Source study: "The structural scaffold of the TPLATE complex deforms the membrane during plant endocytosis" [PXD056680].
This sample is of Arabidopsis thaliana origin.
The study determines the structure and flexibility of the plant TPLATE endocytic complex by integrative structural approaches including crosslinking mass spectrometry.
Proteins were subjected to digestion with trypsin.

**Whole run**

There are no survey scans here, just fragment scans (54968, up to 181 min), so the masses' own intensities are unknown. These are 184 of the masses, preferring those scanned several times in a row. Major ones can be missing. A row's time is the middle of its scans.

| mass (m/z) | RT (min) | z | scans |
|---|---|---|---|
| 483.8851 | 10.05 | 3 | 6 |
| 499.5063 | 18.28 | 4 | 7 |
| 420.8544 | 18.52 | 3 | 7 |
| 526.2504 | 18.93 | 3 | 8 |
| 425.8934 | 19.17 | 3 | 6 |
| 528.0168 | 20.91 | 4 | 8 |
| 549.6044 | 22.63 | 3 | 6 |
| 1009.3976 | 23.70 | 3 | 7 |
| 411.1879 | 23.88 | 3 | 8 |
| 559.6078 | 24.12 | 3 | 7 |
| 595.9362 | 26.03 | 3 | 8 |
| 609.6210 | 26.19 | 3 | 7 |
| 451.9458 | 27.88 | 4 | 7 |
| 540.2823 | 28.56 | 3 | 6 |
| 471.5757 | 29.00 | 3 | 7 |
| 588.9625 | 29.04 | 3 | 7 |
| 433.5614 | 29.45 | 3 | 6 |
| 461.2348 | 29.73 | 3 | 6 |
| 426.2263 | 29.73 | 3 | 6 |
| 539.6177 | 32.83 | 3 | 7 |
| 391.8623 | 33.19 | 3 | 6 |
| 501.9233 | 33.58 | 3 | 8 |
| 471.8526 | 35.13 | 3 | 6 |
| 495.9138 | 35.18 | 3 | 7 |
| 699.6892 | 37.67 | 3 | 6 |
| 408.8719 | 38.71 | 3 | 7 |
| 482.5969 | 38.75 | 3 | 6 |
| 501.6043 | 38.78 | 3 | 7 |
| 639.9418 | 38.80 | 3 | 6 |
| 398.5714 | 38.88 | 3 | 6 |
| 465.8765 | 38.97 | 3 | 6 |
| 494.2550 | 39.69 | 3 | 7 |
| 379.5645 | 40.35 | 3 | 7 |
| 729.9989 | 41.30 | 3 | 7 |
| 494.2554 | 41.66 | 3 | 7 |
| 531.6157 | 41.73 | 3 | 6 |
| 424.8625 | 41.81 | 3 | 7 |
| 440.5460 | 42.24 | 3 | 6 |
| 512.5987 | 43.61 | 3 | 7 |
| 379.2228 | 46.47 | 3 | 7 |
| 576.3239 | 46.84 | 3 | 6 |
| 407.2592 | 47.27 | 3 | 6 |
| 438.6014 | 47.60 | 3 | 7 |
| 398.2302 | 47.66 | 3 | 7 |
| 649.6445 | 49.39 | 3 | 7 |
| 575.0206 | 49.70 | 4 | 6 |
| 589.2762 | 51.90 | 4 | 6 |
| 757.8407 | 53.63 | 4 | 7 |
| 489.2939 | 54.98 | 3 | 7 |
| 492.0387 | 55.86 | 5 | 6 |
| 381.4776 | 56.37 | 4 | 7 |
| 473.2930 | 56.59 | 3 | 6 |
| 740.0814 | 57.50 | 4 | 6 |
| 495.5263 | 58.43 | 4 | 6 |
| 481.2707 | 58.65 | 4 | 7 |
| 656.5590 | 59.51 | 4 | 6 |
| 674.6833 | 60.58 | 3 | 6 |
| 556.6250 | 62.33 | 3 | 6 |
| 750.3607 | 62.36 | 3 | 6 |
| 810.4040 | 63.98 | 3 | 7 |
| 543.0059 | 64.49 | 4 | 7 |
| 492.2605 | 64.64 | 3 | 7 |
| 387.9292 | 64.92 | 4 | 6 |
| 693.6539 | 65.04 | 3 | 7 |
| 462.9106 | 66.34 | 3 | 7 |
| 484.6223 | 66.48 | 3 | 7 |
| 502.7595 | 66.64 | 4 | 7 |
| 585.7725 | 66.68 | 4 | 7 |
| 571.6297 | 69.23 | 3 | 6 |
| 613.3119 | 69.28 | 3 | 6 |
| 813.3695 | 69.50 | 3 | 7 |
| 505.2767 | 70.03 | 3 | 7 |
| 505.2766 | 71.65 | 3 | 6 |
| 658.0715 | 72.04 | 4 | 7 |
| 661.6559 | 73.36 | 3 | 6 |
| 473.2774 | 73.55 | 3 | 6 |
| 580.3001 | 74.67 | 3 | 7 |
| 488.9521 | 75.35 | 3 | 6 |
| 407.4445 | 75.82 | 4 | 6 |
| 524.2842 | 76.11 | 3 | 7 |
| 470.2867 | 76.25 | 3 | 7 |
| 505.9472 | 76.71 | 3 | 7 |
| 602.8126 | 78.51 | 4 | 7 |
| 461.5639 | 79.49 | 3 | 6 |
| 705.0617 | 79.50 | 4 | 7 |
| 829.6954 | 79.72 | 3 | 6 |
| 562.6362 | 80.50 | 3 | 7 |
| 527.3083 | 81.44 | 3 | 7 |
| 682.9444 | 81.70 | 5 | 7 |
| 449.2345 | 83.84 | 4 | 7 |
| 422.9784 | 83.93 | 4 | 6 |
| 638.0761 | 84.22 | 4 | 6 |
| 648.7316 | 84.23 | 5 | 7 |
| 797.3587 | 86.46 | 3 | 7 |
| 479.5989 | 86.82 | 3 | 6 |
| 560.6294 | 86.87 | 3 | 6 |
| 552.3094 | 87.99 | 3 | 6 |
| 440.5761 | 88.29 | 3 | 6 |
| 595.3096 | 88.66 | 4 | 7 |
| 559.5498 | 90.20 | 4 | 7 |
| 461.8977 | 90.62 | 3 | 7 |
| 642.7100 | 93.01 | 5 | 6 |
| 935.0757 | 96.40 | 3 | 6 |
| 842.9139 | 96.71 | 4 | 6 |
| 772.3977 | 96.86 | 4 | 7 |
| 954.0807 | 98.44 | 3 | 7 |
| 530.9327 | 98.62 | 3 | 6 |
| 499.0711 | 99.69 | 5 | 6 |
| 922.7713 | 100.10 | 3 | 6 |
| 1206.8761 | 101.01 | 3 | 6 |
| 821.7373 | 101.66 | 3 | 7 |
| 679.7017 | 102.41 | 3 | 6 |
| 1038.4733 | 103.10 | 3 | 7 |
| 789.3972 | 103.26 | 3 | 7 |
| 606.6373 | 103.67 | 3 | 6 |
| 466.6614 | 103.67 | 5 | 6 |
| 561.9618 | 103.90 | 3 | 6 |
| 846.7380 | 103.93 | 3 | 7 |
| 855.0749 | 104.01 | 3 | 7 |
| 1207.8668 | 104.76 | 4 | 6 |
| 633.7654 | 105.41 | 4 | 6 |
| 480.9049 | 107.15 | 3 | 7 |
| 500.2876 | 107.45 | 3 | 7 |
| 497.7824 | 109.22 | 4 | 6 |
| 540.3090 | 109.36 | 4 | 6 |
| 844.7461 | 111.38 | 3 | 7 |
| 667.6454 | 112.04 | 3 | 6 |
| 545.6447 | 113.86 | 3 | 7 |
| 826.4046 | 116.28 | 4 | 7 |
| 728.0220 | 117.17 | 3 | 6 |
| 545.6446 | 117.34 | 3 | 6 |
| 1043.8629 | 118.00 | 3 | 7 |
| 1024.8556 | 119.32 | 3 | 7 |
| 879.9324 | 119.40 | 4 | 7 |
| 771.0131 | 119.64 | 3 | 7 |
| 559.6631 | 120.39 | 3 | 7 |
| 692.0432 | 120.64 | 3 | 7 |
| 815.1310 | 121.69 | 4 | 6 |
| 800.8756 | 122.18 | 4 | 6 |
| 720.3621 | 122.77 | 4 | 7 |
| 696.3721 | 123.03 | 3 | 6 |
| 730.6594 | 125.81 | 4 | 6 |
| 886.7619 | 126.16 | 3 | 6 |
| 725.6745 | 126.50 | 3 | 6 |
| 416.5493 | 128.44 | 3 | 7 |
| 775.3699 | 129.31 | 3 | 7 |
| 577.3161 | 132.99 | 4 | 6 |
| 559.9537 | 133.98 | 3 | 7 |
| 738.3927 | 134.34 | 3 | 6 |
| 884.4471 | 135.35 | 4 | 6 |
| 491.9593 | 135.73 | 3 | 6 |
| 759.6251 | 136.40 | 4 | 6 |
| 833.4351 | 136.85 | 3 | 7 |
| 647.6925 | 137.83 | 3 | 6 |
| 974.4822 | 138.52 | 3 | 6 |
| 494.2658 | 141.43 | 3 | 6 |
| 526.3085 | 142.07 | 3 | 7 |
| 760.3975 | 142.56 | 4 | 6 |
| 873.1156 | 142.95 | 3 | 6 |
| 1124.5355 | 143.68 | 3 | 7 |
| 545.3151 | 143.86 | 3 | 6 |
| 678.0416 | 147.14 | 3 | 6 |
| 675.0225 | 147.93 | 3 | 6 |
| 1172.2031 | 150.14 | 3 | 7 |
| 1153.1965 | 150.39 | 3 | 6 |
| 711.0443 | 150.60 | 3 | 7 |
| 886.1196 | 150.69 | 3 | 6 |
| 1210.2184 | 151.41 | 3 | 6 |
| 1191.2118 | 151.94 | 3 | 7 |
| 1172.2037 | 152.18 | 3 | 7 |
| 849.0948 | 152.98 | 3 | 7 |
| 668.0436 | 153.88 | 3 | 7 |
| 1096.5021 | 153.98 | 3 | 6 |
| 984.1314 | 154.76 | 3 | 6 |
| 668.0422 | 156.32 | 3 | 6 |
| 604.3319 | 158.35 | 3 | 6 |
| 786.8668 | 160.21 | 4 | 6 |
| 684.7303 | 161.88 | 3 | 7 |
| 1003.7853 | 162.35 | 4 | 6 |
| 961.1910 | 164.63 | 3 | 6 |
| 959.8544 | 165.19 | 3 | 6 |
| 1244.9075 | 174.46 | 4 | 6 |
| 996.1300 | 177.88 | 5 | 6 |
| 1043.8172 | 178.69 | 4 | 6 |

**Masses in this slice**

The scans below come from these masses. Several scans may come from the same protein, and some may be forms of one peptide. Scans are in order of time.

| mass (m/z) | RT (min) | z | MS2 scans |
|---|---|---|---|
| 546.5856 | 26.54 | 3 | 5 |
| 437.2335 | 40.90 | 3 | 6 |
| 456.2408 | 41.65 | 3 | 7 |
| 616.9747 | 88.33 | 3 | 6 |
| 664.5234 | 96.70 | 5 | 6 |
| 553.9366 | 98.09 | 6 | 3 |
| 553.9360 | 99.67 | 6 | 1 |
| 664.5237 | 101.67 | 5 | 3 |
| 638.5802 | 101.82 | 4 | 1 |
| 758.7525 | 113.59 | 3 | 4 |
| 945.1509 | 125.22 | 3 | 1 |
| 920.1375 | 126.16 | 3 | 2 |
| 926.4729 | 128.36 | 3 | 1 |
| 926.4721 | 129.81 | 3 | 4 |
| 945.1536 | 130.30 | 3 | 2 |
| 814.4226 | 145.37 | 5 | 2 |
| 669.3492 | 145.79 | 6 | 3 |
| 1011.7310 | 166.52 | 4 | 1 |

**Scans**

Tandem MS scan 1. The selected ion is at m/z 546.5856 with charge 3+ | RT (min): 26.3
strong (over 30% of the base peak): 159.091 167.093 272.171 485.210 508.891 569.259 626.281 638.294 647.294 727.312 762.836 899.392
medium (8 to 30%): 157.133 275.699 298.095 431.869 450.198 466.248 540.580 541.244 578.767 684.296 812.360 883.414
Interpretation: LAC[+57.0215]HSVASWC[+57.0215]H[+57.0215]PR (0.90)
Identified fragments: 272.171 y2 | 466.248 y3 | 626.281 y4 | 812.360 y5 | 899.392 y6 | 450.198 y6++ | 578.767 y9++ | 647.294 y10++ | 431.869 y10+++ | 727.312 y11++ | 485.210 y11+++ | 762.836 y12++ | 508.891 y12+++ | 638.294 y10-H2O++ | 157.133 a2 | 540.580 parent-H2O+++ | 298.095 C[+57.0215]H internal | 159.091 Imm-W

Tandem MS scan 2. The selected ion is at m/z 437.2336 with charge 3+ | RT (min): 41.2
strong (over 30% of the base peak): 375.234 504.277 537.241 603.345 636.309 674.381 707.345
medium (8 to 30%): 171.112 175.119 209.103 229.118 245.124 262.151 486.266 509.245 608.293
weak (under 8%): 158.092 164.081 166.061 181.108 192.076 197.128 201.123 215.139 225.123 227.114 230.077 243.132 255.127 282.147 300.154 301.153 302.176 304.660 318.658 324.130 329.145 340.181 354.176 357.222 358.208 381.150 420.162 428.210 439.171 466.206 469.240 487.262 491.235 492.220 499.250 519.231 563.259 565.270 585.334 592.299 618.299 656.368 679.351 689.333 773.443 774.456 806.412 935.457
Interpretation: AHDGGVVAVELSR (0.99)
Identified fragments: 175.119 y1 | 262.151 y2 | 375.234 y3 | 504.277 y4 | 603.345 y5 | 302.176 y5++ | 674.381 y6 | 773.443 y7 | 209.103 b2 | 324.130 b3 | 381.150 b4 | 537.241 b6 | 636.309 b7 | 318.658 b7++ | 707.345 b8 | 354.176 b8++ | 806.412 b9 | 935.457 b10 | 158.092 y1-NH3 | 245.124 y2-NH3 | 357.222 y3-H2O | 358.208 y3-NH3 | 486.266 y4-H2O | 585.334 y5-H2O | 656.368 y6-H2O | 420.162 b5-H2O | 519.231 b6-H2O | 618.299 b7-H2O | 689.333 b8-H2O | 181.108 a2 | 509.245 a6 | 679.351 a8 | 171.112 VA internal | 201.123 LS internal | 215.139 EL-CO internal | 225.123 EL-H2O internal | 229.118 VE internal | 230.077 DGG internal | 243.132 EL internal | 300.154 AVE internal | 329.145 DGGV internal

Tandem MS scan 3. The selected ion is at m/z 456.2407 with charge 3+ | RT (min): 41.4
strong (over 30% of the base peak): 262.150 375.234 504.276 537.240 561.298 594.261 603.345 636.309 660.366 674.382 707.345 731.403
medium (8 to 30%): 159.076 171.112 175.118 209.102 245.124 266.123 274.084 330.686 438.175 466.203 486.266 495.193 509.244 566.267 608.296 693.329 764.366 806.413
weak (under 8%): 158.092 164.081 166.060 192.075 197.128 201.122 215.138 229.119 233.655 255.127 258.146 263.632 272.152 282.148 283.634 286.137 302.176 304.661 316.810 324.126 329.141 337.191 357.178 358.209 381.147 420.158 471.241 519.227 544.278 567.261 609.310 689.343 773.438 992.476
Interpretation: AHDGGVVAVE[+57.0215]LSR (0.50) or AH[+57.0215]DGGVVAVELSR (0.10) or [+57.0215]-AHDGGVVAVELSR (0.10) or AHD[+57.0215]GGVVAVELSR (0.05)
Identified fragments under the best match: 175.118 y1 | 262.150 y2 | 375.234 y3 | 561.298 y4 | 660.366 y5 | 330.686 y5++ | 731.403 y6 | 209.102 b2 | 324.126 b3 | 381.147 b4 | 438.175 b5 | 537.240 b6 | 636.309 b7 | 707.345 b8 | 806.413 b9 | 992.476 b10 | 158.092 y1-NH3 | 245.124 y2-NH3 | 358.209 y3-NH3 | 420.158 b5-H2O | 519.227 b6-H2O | 509.244 a6 | 171.112 VA internal | 201.122 LS internal | 258.146 VE[+57.0215]-CO internal | 286.137 VE[+57.0215] internal | 357.178 AVE[+57.0215] internal

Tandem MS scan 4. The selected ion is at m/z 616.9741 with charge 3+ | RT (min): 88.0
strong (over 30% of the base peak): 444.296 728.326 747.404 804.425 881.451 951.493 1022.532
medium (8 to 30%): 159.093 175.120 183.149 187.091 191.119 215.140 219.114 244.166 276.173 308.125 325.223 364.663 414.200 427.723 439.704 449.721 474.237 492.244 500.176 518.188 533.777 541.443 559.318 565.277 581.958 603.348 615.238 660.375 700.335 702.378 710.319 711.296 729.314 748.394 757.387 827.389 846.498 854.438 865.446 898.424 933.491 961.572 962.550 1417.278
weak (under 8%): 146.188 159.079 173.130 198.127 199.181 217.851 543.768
Interpretation: [+57.0215]-SSGGDGPLVAFGSTDGVIR (0.40) or SSGGD[+57.0215]GPLVAFGSTDGVIR (0.30)
Identified fragments under the best match: 175.120 y1 | 444.296 y4 | 559.318 y5 | 660.375 y6 | 747.404 y7 | 804.425 y8 | 951.493 y9 | 1022.532 y10 | 518.188 b6 | 615.238 b7 | 728.326 b8 | 827.389 b9 | 898.424 b10 | 933.491 y9-H2O | 500.176 b6-H2O | 710.319 b8-H2O | 191.119 AF-CO internal | 219.114 AF internal

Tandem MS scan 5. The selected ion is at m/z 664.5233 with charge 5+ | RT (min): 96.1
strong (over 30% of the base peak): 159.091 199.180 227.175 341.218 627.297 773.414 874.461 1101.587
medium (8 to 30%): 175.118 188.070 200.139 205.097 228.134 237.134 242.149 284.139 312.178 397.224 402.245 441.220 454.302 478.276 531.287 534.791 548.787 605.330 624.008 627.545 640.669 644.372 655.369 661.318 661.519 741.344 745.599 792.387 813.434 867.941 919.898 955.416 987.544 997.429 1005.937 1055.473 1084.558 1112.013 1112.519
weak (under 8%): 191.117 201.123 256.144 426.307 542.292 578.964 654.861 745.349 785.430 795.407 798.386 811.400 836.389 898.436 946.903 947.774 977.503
Interpretation: IQVHPTHPWLVTADDSDH[+57.0215]VSVWNWEHR (0.55) or IQVHPTHPWLVTAD[+57.0215]DSDHVSVWNWEHR (0.05) or IQVHPTHPWLVTADDSD[+57.0215]HVSVWNWEHR (0.05) or IQVHPTHPWLVTADD[+57.0215]SDHVSVWNWEHR (0.05)
Identified fragments under the best match: 175.118 y1 | 312.178 y2 | 441.220 y3 | 627.297 y4 | 741.344 y5 | 919.898 y14++ | 955.416 y15++ | 1005.937 y16++ | 1055.473 y17++ | 1112.013 y18++ | 947.774 y23+++ | 242.149 b2 | 341.218 b3 | 478.276 b4 | 813.434 b7 | 548.787 b9++ | 605.330 b10++ | 654.861 b11++ | 946.903 y15-NH3++ | 997.429 y16-NH3++ | 397.224 PWL internal | 159.091 Imm-W | 1112.519 y18++ iso1

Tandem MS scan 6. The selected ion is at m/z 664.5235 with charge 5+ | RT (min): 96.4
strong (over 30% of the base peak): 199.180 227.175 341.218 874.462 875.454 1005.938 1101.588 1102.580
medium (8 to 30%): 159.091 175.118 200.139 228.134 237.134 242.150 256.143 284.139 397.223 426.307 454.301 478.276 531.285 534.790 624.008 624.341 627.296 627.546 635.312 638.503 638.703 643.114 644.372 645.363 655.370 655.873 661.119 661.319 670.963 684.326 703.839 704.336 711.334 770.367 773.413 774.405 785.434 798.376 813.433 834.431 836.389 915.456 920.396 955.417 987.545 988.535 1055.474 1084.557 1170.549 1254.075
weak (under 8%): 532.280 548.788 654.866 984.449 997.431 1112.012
Interpretation: IQVHPTHPWLVTADDSDHVSVWNWEH[+57.0215]R (0.55) or IQVHPTHPWLVTADDSDHVSVWNWE[+57.0215]HR (0.15)
Identified fragments under the best match: 175.118 y1 | 684.326 y4 | 798.376 y5 | 984.449 y6 | 1170.549 y8 | 635.312 y9++ | 703.839 y10++ | 955.417 y15++ | 1005.938 y16++ | 670.963 y16+++ | 1055.474 y17++ | 1112.012 y18++ | 242.150 b2 | 341.218 b3 | 478.276 b4 | 813.433 b7 | 548.788 b9++ | 654.866 b11++ | 997.431 y16-NH3++ | 661.119 parent-NH3^5 | 397.223 PWL internal | 159.091 Imm-W | 661.319 parent-NH3^5 iso1 | 704.336 y10++ iso1

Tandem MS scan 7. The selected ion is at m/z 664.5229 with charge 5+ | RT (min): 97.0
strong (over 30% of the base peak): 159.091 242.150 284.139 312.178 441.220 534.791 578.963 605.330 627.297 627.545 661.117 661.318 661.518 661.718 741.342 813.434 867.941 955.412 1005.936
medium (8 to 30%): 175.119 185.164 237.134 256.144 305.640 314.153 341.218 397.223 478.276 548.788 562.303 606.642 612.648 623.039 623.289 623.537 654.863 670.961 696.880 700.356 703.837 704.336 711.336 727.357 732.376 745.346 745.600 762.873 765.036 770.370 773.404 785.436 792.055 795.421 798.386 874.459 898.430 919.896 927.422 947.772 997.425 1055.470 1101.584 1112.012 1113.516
Interpretation: IQVHPTHPWLVTADDSDH[+57.0215]VSVWNWEHR (0.70)
Identified fragments: 175.119 y1 | 312.178 y2 | 441.220 y3 | 627.297 y4 | 314.153 y4++ | 741.342 y5 | 927.422 y6 | 1113.516 y8 | 703.837 y10++ | 919.896 y14++ | 955.412 y15++ | 1005.936 y16++ | 670.961 y16+++ | 1055.470 y17++ | 1112.012 y18++ | 947.772 y23+++ | 242.150 b2 | 341.218 b3 | 478.276 b4 | 813.434 b7 | 548.788 b9++ | 605.330 b10++ | 654.863 b11++ | 765.036 b20+++ | 305.640 y4-NH3++ | 997.425 y16-NH3++ | 795.421 b7-H2O | 696.880 b12-NH3++ | 785.436 a7 | 661.117 parent-NH3^5 | 237.134 VH internal | 256.144 PW-CO internal | 284.139 PW internal | 397.223 PWL internal | 159.091 Imm-W | 661.318 parent-NH3^5 iso1 | 661.518 parent-NH3^5 iso2 | 661.718 parent-NH3^5 iso3 | 704.336 y10++ iso1

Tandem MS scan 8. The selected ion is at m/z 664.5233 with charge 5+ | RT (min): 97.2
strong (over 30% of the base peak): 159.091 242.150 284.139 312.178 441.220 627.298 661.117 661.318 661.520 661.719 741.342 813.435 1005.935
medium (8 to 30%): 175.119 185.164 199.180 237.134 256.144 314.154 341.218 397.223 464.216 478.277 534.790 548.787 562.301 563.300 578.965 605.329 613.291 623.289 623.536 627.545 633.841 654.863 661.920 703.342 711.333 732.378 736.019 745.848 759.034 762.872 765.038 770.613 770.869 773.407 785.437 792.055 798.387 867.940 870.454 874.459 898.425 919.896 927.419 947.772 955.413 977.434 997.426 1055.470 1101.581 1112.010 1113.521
Interpretation: IQVHPTHPWLVTADDSDH[+57.0215]VSVWNWEHR (0.55) or IQVHPTHPWLVTADD[+57.0215]SDHVSVWNWEHR (0.05) or IQVHPTHPWLVTADDSD[+57.0215]HVSVWNWEHR (0.05) or IQVHPTHPWLVTAD[+57.0215]DSDHVSVWNWEHR (0.05)
Identified fragments under the best match: 175.119 y1 | 312.178 y2 | 441.220 y3 | 627.298 y4 | 314.154 y4++ | 741.342 y5 | 927.419 y6 | 464.216 y6++ | 1113.521 y8 | 919.896 y14++ | 955.413 y15++ | 1005.935 y16++ | 1055.470 y17++ | 1112.010 y18++ | 947.772 y23+++ | 242.150 b2 | 341.218 b3 | 478.277 b4 | 813.435 b7 | 548.787 b9++ | 605.329 b10++ | 654.863 b11++ | 736.019 b19+++ | 765.038 b20+++ | 997.426 y16-NH3++ | 785.437 a7 | 661.117 parent-NH3^5 | 237.134 VH internal | 256.144 PW-CO internal | 284.139 PW internal | 397.223 PWL internal | 732.378 PTHPWL internal | 159.091 Imm-W | 661.318 parent-NH3^5 iso1 | 661.520 parent-NH3^5 iso2 | 661.719 parent-NH3^5 iso3

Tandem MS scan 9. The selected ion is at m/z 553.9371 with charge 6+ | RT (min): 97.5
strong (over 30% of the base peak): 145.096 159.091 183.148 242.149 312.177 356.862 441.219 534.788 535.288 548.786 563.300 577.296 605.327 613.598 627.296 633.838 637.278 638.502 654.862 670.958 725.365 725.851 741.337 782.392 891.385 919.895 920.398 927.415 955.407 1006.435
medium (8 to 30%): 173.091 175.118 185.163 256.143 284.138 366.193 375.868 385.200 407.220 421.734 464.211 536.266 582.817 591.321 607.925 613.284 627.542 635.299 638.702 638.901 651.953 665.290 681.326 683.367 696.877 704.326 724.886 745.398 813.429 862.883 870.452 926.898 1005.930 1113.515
Interpretation: IQVHPTHPWLVTADDSDH[+57.0215]VSVWNWEHR (0.50) or IQVHPTHPWLVTADD[+57.0215]SDHVSVWNWEHR (0.05) or IQVHPTHPWLVTADDSD[+57.0215]HVSVWNWEHR (0.05)
Identified fragments under the best match: 175.118 y1 | 312.177 y2 | 441.219 y3 | 627.296 y4 | 741.337 y5 | 927.415 y6 | 464.211 y6++ | 1113.515 y8 | 919.895 y14++ | 613.598 y14+++ | 955.407 y15++ | 637.278 y15+++ | 1005.930 y16++ | 670.958 y16+++ | 242.149 b2 | 813.429 b7 | 407.220 b7++ | 548.786 b9++ | 366.193 b9+++ | 605.327 b10++ | 654.862 b11++ | 696.877 b12-NH3++ | 145.096 TA-CO internal | 173.091 TA internal | 256.143 PW-CO internal | 284.138 PW internal | 159.091 Imm-W | 920.398 y14++ iso1 | 1006.435 y16++ iso1

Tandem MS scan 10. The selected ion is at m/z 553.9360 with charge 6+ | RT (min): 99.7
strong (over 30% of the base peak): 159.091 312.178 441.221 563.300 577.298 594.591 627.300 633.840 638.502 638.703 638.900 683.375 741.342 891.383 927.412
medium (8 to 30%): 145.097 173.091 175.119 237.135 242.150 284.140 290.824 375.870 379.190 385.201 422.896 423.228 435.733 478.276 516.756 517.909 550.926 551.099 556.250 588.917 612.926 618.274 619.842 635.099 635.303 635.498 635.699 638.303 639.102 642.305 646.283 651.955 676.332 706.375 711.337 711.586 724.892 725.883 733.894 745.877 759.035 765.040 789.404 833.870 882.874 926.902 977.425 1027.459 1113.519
Interpretation: IQVHPTH[+57.0215]PWLVTADDSDHVSVWNWEHR (0.65)
Identified fragments: 175.119 y1 | 312.178 y2 | 441.221 y3 | 627.300 y4 | 741.342 y5 | 1113.519 y8 | 517.909 y12+++ | 833.870 y13++ | 556.250 y13+++ | 891.383 y14++ | 594.591 y14+++ | 926.902 y15++ | 618.274 y15+++ | 977.425 y16++ | 651.955 y16+++ | 242.150 b2 | 478.276 b4 | 435.733 b7++ | 290.824 b7+++ | 577.298 b9++ | 385.201 b9+++ | 633.840 b10++ | 422.896 b10+++ | 683.375 b11++ | 733.894 b12++ | 765.040 b20+++ | 882.874 y14-NH3++ | 724.892 b12-H2O++ | 551.099 parent-NH3^6 | 145.097 TA-CO internal | 173.091 TA internal | 237.135 VH internal | 284.140 PW internal | 789.404 PTH[+57.0215]PWL internal | 159.091 Imm-W | 423.228 b10+++ iso1

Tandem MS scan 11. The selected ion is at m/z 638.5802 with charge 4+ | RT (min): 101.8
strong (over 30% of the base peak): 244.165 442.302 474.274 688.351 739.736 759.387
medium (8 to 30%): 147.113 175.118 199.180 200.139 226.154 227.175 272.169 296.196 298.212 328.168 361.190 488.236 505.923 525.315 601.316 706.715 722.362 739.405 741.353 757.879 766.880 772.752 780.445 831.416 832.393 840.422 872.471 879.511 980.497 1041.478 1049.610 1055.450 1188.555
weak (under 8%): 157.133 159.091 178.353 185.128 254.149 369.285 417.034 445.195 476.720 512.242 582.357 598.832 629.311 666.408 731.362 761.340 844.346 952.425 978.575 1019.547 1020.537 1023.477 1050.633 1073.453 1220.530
Interpretation: EVEKAPSFKTDAASAFLASLEDPK (0.90)
Identified fragments: 147.113 y1 | 244.165 y2 | 488.236 y4 | 601.316 y5 | 688.351 y6 | 759.387 y7 | 872.471 y8 | 1019.547 y9 | 731.362 b14++ | 766.880 b15++ | 840.422 b16++ | 226.154 y2-H2O | 722.362 b14-H2O++ | 757.879 b15-H2O++ | 831.416 b16-H2O++ | 445.195 SLED internal

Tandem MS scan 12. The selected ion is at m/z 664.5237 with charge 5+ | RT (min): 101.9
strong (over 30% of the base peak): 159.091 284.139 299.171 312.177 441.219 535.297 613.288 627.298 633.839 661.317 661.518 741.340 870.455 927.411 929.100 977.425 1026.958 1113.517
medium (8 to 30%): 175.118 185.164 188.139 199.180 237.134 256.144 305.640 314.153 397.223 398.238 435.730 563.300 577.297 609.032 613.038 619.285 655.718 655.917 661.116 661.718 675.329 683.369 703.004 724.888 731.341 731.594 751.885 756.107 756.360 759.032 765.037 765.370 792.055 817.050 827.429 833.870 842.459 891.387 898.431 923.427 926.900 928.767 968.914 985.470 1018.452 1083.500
Interpretation: [+57.0215]-IQVHPTHPWLVTADDSDHVSVWNWEHR (0.70)
Identified fragments: 175.118 y1 | 312.177 y2 | 441.219 y3 | 627.298 y4 | 314.153 y4++ | 741.340 y5 | 1113.517 y8 | 675.329 y10++ | 833.870 y13++ | 891.387 y14++ | 926.900 y15++ | 977.425 y16++ | 1026.958 y17++ | 1083.500 y18++ | 817.050 y20+++ | 928.767 y23+++ | 299.171 b2 | 398.238 b3 | 535.297 b4 | 870.455 b7 | 435.730 b7++ | 577.297 b9++ | 633.839 b10++ | 683.369 b11++ | 985.470 b17++ | 703.004 b18+++ | 765.037 b20+++ | 305.640 y4-NH3++ | 968.914 y16-NH3++ | 1018.452 y17-NH3++ | 724.888 b12-H2O++ | 842.459 a7 | 661.116 parent-NH3^5 | 237.134 VH internal | 256.144 PW-CO internal | 284.139 PW internal | 397.223 PWL internal | 159.091 Imm-W | 661.317 parent-NH3^5 iso1 | 661.518 parent-NH3^5 iso2 | 661.718 parent-NH3^5 iso3 | 765.370 b20+++ iso1 | 929.100 y23+++ iso1

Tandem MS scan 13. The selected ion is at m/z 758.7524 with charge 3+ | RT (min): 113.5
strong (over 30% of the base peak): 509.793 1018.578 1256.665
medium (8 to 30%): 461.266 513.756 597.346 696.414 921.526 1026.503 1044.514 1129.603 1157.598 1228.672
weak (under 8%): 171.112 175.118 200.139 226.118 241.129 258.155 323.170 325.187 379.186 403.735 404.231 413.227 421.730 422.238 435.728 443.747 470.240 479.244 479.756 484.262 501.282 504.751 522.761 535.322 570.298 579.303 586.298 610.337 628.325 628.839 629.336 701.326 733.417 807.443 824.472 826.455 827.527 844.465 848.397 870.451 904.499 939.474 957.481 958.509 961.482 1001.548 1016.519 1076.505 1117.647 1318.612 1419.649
Interpretation: TRPLC[+57.0215]ELSSLVPPQVLATHR (0.99)
Identified fragments: 175.118 y1 | 413.227 y3 | 484.262 y4 | 597.346 y5 | 696.414 y6 | 824.472 y7 | 921.526 y8 | 461.266 y8++ | 1018.578 y9 | 509.793 y9++ | 1117.647 y10 | 258.155 b2 | 628.325 b5 | 379.186 b6++ | 870.451 b7 | 435.728 b7++ | 957.481 b8 | 479.244 b8++ | 1044.514 b9 | 522.761 b9++ | 1157.598 b10 | 579.303 b10++ | 1256.665 b11 | 628.839 b11++ | 807.443 y7-NH3 | 403.735 y7-H2O++ | 404.231 y7-NH3++ | 904.499 y8-NH3 | 1001.548 y9-NH3 | 501.282 y9-NH3++ | 241.129 b2-NH3 | 939.474 b8-H2O | 470.240 b8-H2O++ | 1026.503 b9-H2O | 513.756 b9-H2O++ | 570.298 b10-H2O++ | 1016.519 a9 | 1129.603 a10 | 1228.672 a11 | 226.118 PQ internal | 323.170 PPQ internal | 325.187 PQV internal | 422.238 VPPQ internal | 535.322 PPQVL internal | 629.336 b11++ iso1

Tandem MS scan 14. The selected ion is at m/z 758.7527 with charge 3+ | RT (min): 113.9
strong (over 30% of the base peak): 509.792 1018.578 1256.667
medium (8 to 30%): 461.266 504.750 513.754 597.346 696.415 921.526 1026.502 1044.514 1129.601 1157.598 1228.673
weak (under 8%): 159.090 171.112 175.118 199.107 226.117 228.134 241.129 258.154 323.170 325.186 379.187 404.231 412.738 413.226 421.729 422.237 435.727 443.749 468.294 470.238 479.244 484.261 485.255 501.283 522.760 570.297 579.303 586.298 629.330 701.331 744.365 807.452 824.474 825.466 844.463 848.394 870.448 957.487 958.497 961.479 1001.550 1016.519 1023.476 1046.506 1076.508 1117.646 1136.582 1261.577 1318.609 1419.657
Same precursor as scan 13 and at about the same time. Recurring here: scan 13's y5, y6, y7, y8, y8++, y9, y9++ and y10.
Interpretation: TRPLC[+57.0215]ELSSLVPPQVLATHR (0.99)
Identified fragments: 175.118 y1 | 413.226 y3 | 484.261 y4 | 597.346 y5 | 696.415 y6 | 824.474 y7 | 412.738 y7++ | 921.526 y8 | 461.266 y8++ | 1018.578 y9 | 509.792 y9++ | 1117.646 y10 | 258.154 b2 | 468.294 b4 | 379.187 b6++ | 870.448 b7 | 435.727 b7++ | 957.487 b8 | 479.244 b8++ | 1044.514 b9 | 522.760 b9++ | 1157.598 b10 | 579.303 b10++ | 1256.667 b11 | 807.452 y7-NH3 | 404.231 y7-NH3++ | 1001.550 y9-NH3 | 501.283 y9-NH3++ | 241.129 b2-NH3 | 470.238 b8-H2O++ | 1026.502 b9-H2O | 513.754 b9-H2O++ | 570.297 b10-H2O++ | 1016.519 a9 | 1129.601 a10 | 1228.673 a11 | 226.117 PQ internal | 228.134 QV internal | 323.170 PPQ internal | 325.186 PQV internal | 422.237 VPPQ internal | 958.497 b8 iso1

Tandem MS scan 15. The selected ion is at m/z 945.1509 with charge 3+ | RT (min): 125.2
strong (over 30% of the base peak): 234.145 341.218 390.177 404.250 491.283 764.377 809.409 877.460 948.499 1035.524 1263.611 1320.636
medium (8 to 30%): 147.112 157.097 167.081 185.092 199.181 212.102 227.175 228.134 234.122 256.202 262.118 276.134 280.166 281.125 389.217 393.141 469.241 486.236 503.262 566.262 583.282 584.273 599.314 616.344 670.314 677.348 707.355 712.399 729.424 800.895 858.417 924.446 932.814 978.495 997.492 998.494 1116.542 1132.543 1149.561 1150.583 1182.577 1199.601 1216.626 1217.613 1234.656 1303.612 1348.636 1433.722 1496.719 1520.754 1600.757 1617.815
Interpretation: LLNFQLSNTANPSLGNNSALSE[+57.0215]SGLSK (0.90)
Identified fragments: 147.112 y1 | 234.145 y2 | 404.250 y4 | 491.283 y5 | 677.348 y6 | 764.377 y7 | 877.460 y8 | 948.499 y9 | 1035.524 y10 | 1149.561 y11 | 1263.611 y12 | 1320.636 y13 | 1433.722 y14 | 1520.754 y15 | 1617.815 y16 | 809.409 y16++ | 227.175 b2 | 341.218 b3 | 616.344 b5 | 729.424 b6 | 1216.626 b11 | 1132.543 y11-NH3 | 1303.612 y13-NH3 | 800.895 y16-NH3++ | 599.314 b5-NH3 | 712.399 b6-NH3 | 1199.601 b11-NH3 | 199.181 a2 | 157.097 PS-CO internal | 167.081 PS-H2O internal | 185.092 PS internal | 212.102 NP internal | 228.134 LN internal | 234.122 NF-CO internal | 262.118 NF internal | 276.134 FQ internal | 389.217 FQL internal | 390.177 NFQ internal | 469.241 PSLGN internal | 503.262 LNFQ internal | 583.282 PSLGNN internal

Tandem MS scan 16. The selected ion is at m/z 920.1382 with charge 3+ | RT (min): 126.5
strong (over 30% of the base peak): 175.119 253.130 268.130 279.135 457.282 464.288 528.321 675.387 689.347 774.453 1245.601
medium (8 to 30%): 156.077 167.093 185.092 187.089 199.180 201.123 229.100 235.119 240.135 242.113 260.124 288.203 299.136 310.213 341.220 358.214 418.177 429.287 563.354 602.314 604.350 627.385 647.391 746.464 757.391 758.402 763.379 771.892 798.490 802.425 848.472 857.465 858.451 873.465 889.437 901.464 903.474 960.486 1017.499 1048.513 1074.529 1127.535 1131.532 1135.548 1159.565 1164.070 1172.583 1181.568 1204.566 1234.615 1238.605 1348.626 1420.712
Interpretation: LLNFQLSNTANPSLGNNSALSE[-18.0106]SGLSK (0.15) or LLNFQLSNTANPSLGNNSALSES[-18.0106]GLSK (0.10) or LLNFQLSNTANPSLGNNSALSESGLS[-18.0106]K (0.10)
Identified fragments under the best match: 602.314 y6 | 689.347 y7 | 802.425 y8 | 873.465 y9 | 960.486 y10 | 1074.529 y11 | 1245.601 y13 | 771.892 y16++ | 341.220 b3 | 763.379 y16-NH3++ | 1127.535 y23-NH3++ | 199.180 a2

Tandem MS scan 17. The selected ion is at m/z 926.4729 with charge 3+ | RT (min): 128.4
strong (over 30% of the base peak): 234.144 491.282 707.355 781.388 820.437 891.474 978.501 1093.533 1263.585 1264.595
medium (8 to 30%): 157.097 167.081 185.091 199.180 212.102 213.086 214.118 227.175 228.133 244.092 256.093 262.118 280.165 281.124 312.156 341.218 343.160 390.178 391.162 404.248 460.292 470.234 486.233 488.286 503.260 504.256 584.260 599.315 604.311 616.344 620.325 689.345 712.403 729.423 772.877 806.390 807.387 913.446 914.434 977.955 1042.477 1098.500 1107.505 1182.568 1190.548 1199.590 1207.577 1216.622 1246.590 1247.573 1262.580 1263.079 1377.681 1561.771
Compared with scan 15, this peptide measures about 56.03 Da lighter. The peaks in common include scan 15's b2, b3, b5, b6, b11, y2, y4 and y5. Moved by the same mass: that scan's y11 to 1093.533, y12 to 1207.577, y13 to 1264.595, y14 to 1377.681, y16 to 1561.771.
Interpretation: LLNFQLSNTANPSLGNN[+0.9840]SALSESGLSK (0.98)
Identified fragments: 234.144 y2 | 404.248 y4 | 491.282 y5 | 620.325 y6 | 707.355 y7 | 820.437 y8 | 891.474 y9 | 978.501 y10 | 1093.533 y11 | 1207.577 y12 | 1264.595 y13 | 1377.681 y14 | 689.345 y14++ | 1561.771 y16 | 781.388 y16++ | 227.175 b2 | 341.218 b3 | 488.286 b4 | 616.344 b5 | 729.423 b6 | 1216.622 b11 | 1190.548 y12-NH3 | 1246.590 y13-H2O | 1247.573 y13-NH3 | 772.877 y16-NH3++ | 599.315 b5-NH3 | 712.403 b6-NH3 | 1199.590 b11-NH3 | 199.180 a2 | 460.292 a4 | 157.097 PS-CO internal | 167.081 PS-H2O internal | 185.091 PS internal | 212.102 NP internal | 228.133 LN internal | 262.118 NF internal | 390.178 NFQ internal | 503.260 LNFQ internal

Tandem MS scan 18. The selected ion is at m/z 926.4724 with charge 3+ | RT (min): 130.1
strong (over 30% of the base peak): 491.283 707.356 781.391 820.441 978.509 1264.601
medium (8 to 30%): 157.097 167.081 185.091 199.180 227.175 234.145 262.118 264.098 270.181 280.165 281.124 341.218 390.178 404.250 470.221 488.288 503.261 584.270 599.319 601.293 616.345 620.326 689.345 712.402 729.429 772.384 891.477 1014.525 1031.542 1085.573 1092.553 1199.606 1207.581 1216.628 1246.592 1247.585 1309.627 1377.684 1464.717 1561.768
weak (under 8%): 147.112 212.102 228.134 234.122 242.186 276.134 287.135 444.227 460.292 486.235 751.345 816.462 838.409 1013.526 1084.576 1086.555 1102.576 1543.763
The same precursor as scan 17, but 2 min later. A modification may sit on another residue here, which would move the fragments between the two sites. Recurring here: that scan's y9, y10, y12, y13, y14, y14++, y16 and y16++.
Interpretation: LLNFQLSNTANPSLGN[+0.9840]NSALSESGLSK (0.95)
Identified fragments: 147.112 y1 | 234.145 y2 | 404.250 y4 | 491.283 y5 | 620.326 y6 | 707.356 y7 | 820.441 y8 | 891.477 y9 | 978.509 y10 | 1092.553 y11 | 1207.581 y12 | 1264.601 y13 | 1377.684 y14 | 689.345 y14++ | 1464.717 y15 | 1561.768 y16 | 781.391 y16++ | 838.409 y17++ | 227.175 b2 | 341.218 b3 | 488.288 b4 | 616.345 b5 | 729.429 b6 | 816.462 b7 | 1031.542 b9 | 1216.628 b11 | 1246.592 y13-H2O | 1247.585 y13-NH3 | 1543.763 y16-H2O | 772.384 y16-H2O++ | 599.319 b5-NH3 | 712.402 b6-NH3 | 1014.525 b9-NH3 | 1084.576 b10-H2O | 1199.606 b11-NH3 | 199.180 a2 | 460.292 a4 | 157.097 PS-CO internal | 167.081 PS-H2O internal | 185.091 PS internal | 212.102 NP internal | 228.134 LN internal | 234.122 NF-CO internal | 262.118 NF internal | 276.134 FQ internal | 287.135 NTA internal | 390.178 NFQ internal | 470.221 PSLGN[+0.9840] internal | 503.261 LNFQ internal | 584.270 PSLGN[+0.9840]N internal | 1085.573 b10-H2O iso1

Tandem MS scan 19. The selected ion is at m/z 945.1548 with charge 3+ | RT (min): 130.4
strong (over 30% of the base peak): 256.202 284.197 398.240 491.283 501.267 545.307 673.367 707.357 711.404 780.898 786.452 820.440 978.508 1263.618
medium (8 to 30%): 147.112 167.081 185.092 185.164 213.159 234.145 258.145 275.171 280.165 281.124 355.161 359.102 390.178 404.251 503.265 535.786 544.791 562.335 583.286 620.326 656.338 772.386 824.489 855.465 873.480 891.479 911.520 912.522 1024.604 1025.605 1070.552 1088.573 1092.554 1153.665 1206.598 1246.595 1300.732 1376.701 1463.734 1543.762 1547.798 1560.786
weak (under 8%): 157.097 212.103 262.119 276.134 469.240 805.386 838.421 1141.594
Interpretation: [+57.0215]-LLNFQLSNTANPSLGNNSALSESGLSK (0.40)
Identified fragments: 147.112 y1 | 234.145 y2 | 404.251 y4 | 491.283 y5 | 620.326 y6 | 707.357 y7 | 820.440 y8 | 891.479 y9 | 978.508 y10 | 1092.554 y11 | 1206.598 y12 | 1263.618 y13 | 1376.701 y14 | 1463.734 y15 | 1560.786 y16 | 780.898 y16++ | 284.197 b2 | 398.240 b3 | 545.307 b4 | 673.367 b5 | 786.452 b6 | 873.480 b7 | 1088.573 b9 | 1246.595 y13-NH3 | 1543.762 y16-NH3 | 772.386 y16-NH3++ | 656.338 b5-NH3 | 855.465 b7-H2O | 1141.594 b10-H2O | 256.202 a2 | 157.097 PS-CO internal | 167.081 PS-H2O internal | 185.092 PS internal | 212.103 NP internal | 258.145 SLG internal | 262.119 NF internal | 276.134 FQ internal | 390.178 NFQ internal | 469.240 PSLGN internal | 503.265 LNFQ internal | 583.286 PSLGNN internal

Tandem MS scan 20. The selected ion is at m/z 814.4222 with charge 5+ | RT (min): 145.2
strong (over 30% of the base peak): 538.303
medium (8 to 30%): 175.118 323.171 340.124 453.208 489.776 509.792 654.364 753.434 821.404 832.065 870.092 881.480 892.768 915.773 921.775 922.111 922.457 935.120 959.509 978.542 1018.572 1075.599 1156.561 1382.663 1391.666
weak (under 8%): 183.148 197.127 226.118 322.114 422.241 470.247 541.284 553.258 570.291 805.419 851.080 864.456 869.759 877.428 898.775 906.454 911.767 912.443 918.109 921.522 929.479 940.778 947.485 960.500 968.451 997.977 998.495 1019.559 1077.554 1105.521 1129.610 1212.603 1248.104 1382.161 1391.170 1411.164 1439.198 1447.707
Interpretation: DSHIWSIEHPTYSALTRPLC[+57.0215]ELSSLVPPQVLATH[+57.0215]R (0.75)
Identified fragments: 175.118 y1 | 470.247 y3 | 541.284 y4 | 654.364 y5 | 753.434 y6 | 978.542 y8 | 489.776 y8++ | 1075.599 y9 | 538.303 y9++ | 340.124 b3 | 453.208 b4 | 968.451 b8 | 553.258 b9++ | 997.977 b17++ | 832.065 b21+++ | 869.759 b22+++ | 898.775 b23+++ | 1391.170 b24++ | 1447.707 b25++ | 998.495 b26+++ | 864.456 y7-NH3 | 322.114 b3-H2O | 1382.161 b24-H2O++ | 1382.663 b24-NH3++ | 1439.198 b25-NH3++ | 197.127 VP internal | 226.118 PQ internal | 323.171 PPQ internal | 422.241 VPPQ internal | 870.092 b22+++ iso1 | 1391.666 b24++ iso1

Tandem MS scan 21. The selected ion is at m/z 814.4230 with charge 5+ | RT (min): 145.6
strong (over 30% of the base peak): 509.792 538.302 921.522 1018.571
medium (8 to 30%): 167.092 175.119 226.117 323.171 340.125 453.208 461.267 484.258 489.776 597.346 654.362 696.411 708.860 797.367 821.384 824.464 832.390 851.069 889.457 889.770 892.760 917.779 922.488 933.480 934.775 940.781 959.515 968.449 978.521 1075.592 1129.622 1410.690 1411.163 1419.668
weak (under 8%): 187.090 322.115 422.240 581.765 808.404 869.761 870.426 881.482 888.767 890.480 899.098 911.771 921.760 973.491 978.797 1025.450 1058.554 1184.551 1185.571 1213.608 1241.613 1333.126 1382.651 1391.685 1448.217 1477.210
Interpretation: DSHIWSIEH[+57.0215]PTYSALTRPLC[+57.0215]ELSSLVPPQVLATHR (0.35)
Identified fragments: 175.119 y1 | 484.258 y4 | 597.346 y5 | 696.411 y6 | 824.464 y7 | 921.522 y8 | 461.267 y8++ | 1018.571 y9 | 509.792 y9++ | 340.125 b3 | 453.208 b4 | 968.449 b8 | 581.765 b9++ | 851.069 b21+++ | 888.767 b22+++ | 917.779 b23+++ | 1419.668 b24++ | 322.115 b3-H2O | 821.384 b7-H2O | 832.390 b14-H2O++ | 1410.690 b24-H2O++ | 1411.163 b24-NH3++ | 226.117 PQ internal | 323.171 PPQ internal | 422.240 VPPQ internal

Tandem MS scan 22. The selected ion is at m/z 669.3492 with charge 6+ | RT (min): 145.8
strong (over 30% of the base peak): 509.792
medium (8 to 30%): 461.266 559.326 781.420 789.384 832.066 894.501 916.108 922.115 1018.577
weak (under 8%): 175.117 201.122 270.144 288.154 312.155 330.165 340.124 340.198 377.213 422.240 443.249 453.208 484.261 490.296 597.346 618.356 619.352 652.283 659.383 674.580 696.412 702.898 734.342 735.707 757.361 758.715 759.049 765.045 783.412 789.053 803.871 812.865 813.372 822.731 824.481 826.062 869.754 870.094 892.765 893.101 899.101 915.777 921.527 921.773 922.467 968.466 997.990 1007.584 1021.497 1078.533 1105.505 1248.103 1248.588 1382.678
Against scan 14, the neutral mass is about 1736.82 Da heavier. Recurring here: scan 14's y4, y5, y6, y7, y8, y8++, y9 and y9++.
Interpretation: DSHIWSIEHPTYSALTRPLC[+57.0215]ELSSLVPPQVLATHR (0.99)
Identified fragments: 175.117 y1 | 484.261 y4 | 597.346 y5 | 696.412 y6 | 824.481 y7 | 921.527 y8 | 461.266 y8++ | 1018.577 y9 | 509.792 y9++ | 340.198 y9+++ | 559.326 y10++ | 659.383 y12++ | 702.898 y13++ | 340.124 b3 | 453.208 b4 | 1105.505 b9 | 812.865 b14++ | 997.990 b17++ | 735.707 b19+++ | 789.053 b20+++ | 832.066 b21+++ | 869.754 b22+++ | 803.871 b14-H2O++ | 201.122 SI internal | 270.144 LSS-H2O internal | 288.154 LSS internal | 312.155 SIE-H2O internal | 330.165 SIE internal | 422.240 VPPQ internal | 789.384 b20+++ iso1 | 813.372 b14++ iso1 | 870.094 b22+++ iso1

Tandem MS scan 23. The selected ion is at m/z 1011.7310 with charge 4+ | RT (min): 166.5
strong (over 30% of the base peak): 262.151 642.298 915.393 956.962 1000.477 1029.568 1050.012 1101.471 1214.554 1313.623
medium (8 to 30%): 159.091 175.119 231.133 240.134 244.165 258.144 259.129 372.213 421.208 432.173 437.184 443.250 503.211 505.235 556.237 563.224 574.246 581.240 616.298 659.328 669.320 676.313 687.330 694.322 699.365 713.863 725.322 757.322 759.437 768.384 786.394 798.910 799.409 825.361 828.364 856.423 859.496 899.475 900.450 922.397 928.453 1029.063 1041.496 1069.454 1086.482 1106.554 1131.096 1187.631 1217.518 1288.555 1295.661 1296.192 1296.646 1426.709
Interpretation: GSIYC[+57.0215]LMNFMASSGEALLVSGGSDGLLVLWSADHGADSR (0.99)
Identified fragments: 175.119 y1 | 262.151 y2 | 505.235 y5 | 642.298 y6 | 757.322 y7 | 828.364 y8 | 915.393 y9 | 1101.471 y10 | 1214.554 y11 | 1313.623 y12 | 1426.709 y13 | 713.863 y13++ | 798.910 y15++ | 856.423 y16++ | 928.453 y18++ | 956.962 y19++ | 1000.477 y20++ | 1050.012 y21++ | 1106.554 y22++ | 799.409 y24+++ | 258.144 b3 | 421.208 b4 | 581.240 b5 | 694.322 b6 | 825.361 b7 | 1086.482 b9 | 1217.518 b10 | 1288.555 b11 | 1041.496 y21-NH3++ | 240.134 b3-H2O | 563.224 b5-H2O | 676.313 b6-H2O | 1069.454 b9-NH3 | 437.184 IYC[+57.0215] internal | 159.091 Imm-W

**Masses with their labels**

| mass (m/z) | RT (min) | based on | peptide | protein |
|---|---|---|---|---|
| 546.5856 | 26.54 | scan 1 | LAC[+57.0215]HSVASWC[+57.0215]H[+57.0215]PR | TWD40-2 |
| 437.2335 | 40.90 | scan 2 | AHDGGVVAVELSR | TWD40-2 |
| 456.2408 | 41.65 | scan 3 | AHDGGVVAVE[+57.0215]LSR (only a guess) | TWD40-2, if the peptide is right |
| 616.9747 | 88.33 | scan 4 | [+57.0215]-SSGGDGPLVAFGSTDGVIR (only a guess) | TWD40-2, if the peptide is right |
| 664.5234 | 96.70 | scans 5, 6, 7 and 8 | IQVHPTHPWLVTADDSDH[+57.0215]VSVWNWEHR (uncertain) | TWD40-2, if the peptide is right |
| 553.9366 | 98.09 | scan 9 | IQVHPTHPWLVTADDSDH[+57.0215]VSVWNWEHR (uncertain) | TWD40-2, if the peptide is right |
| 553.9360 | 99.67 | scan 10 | IQVHPTH[+57.0215]PWLVTADDSDHVSVWNWEHR (uncertain) | TWD40-2, if the peptide is right |
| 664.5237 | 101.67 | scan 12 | [+57.0215]-IQVHPTHPWLVTADDSDHVSVWNWEHR (uncertain) | TWD40-2, if the peptide is right |
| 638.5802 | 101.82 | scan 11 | EVEKAPSFKTDAASAFLASLEDPK | a variant or close relative of TWD40-2 |
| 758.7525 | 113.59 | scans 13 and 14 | TRPLC[+57.0215]ELSSLVPPQVLATHR | TWD40-2 |
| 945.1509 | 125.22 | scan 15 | LLNFQLSNTANPSLGNNSALSE[+57.0215]SGLSK | TWD40-2 |
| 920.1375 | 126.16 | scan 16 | LLNFQLSNTANPSLGNNSALSE[-18.0106]SGLSK (only a guess) | TWD40-2, if the peptide is right |
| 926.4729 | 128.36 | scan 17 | LLNFQLSNTANPSLGNN[+0.9840]SALSESGLSK | TWD40-2 |
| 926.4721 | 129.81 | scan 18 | LLNFQLSNTANPSLGN[+0.9840]NSALSESGLSK | TWD40-2 |
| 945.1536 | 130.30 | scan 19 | [+57.0215]-LLNFQLSNTANPSLGNNSALSESGLSK (only a guess) | TWD40-2, if the peptide is right |
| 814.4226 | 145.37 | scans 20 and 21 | DSHIWSIEHPTYSALTRPLC[+57.0215]ELSSLVPPQVLATH[+57.0215]R (uncertain) | TWD40-2, if the peptide is right |
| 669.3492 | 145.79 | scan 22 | DSHIWSIEHPTYSALTRPLC[+57.0215]ELSSLVPPQVLATHR | TWD40-2 |
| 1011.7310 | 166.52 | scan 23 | GSIYC[+57.0215]LMNFMASSGEALLVSGGSDGLLVLWSADHGADSR | TWD40-2 |

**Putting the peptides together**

- Scans 1, 2, 11, 13, 14, 15, 17, 18, 22 and 23: 7 peptides of Transducin/WD40 repeat-like superfamily protein (TWD40-2, F4KIH8) or of its close relatives. Scans 3, 4, 5, 6, 7, 8, 9, 10, 12, 16, 19, 20 and 21 may belong here too.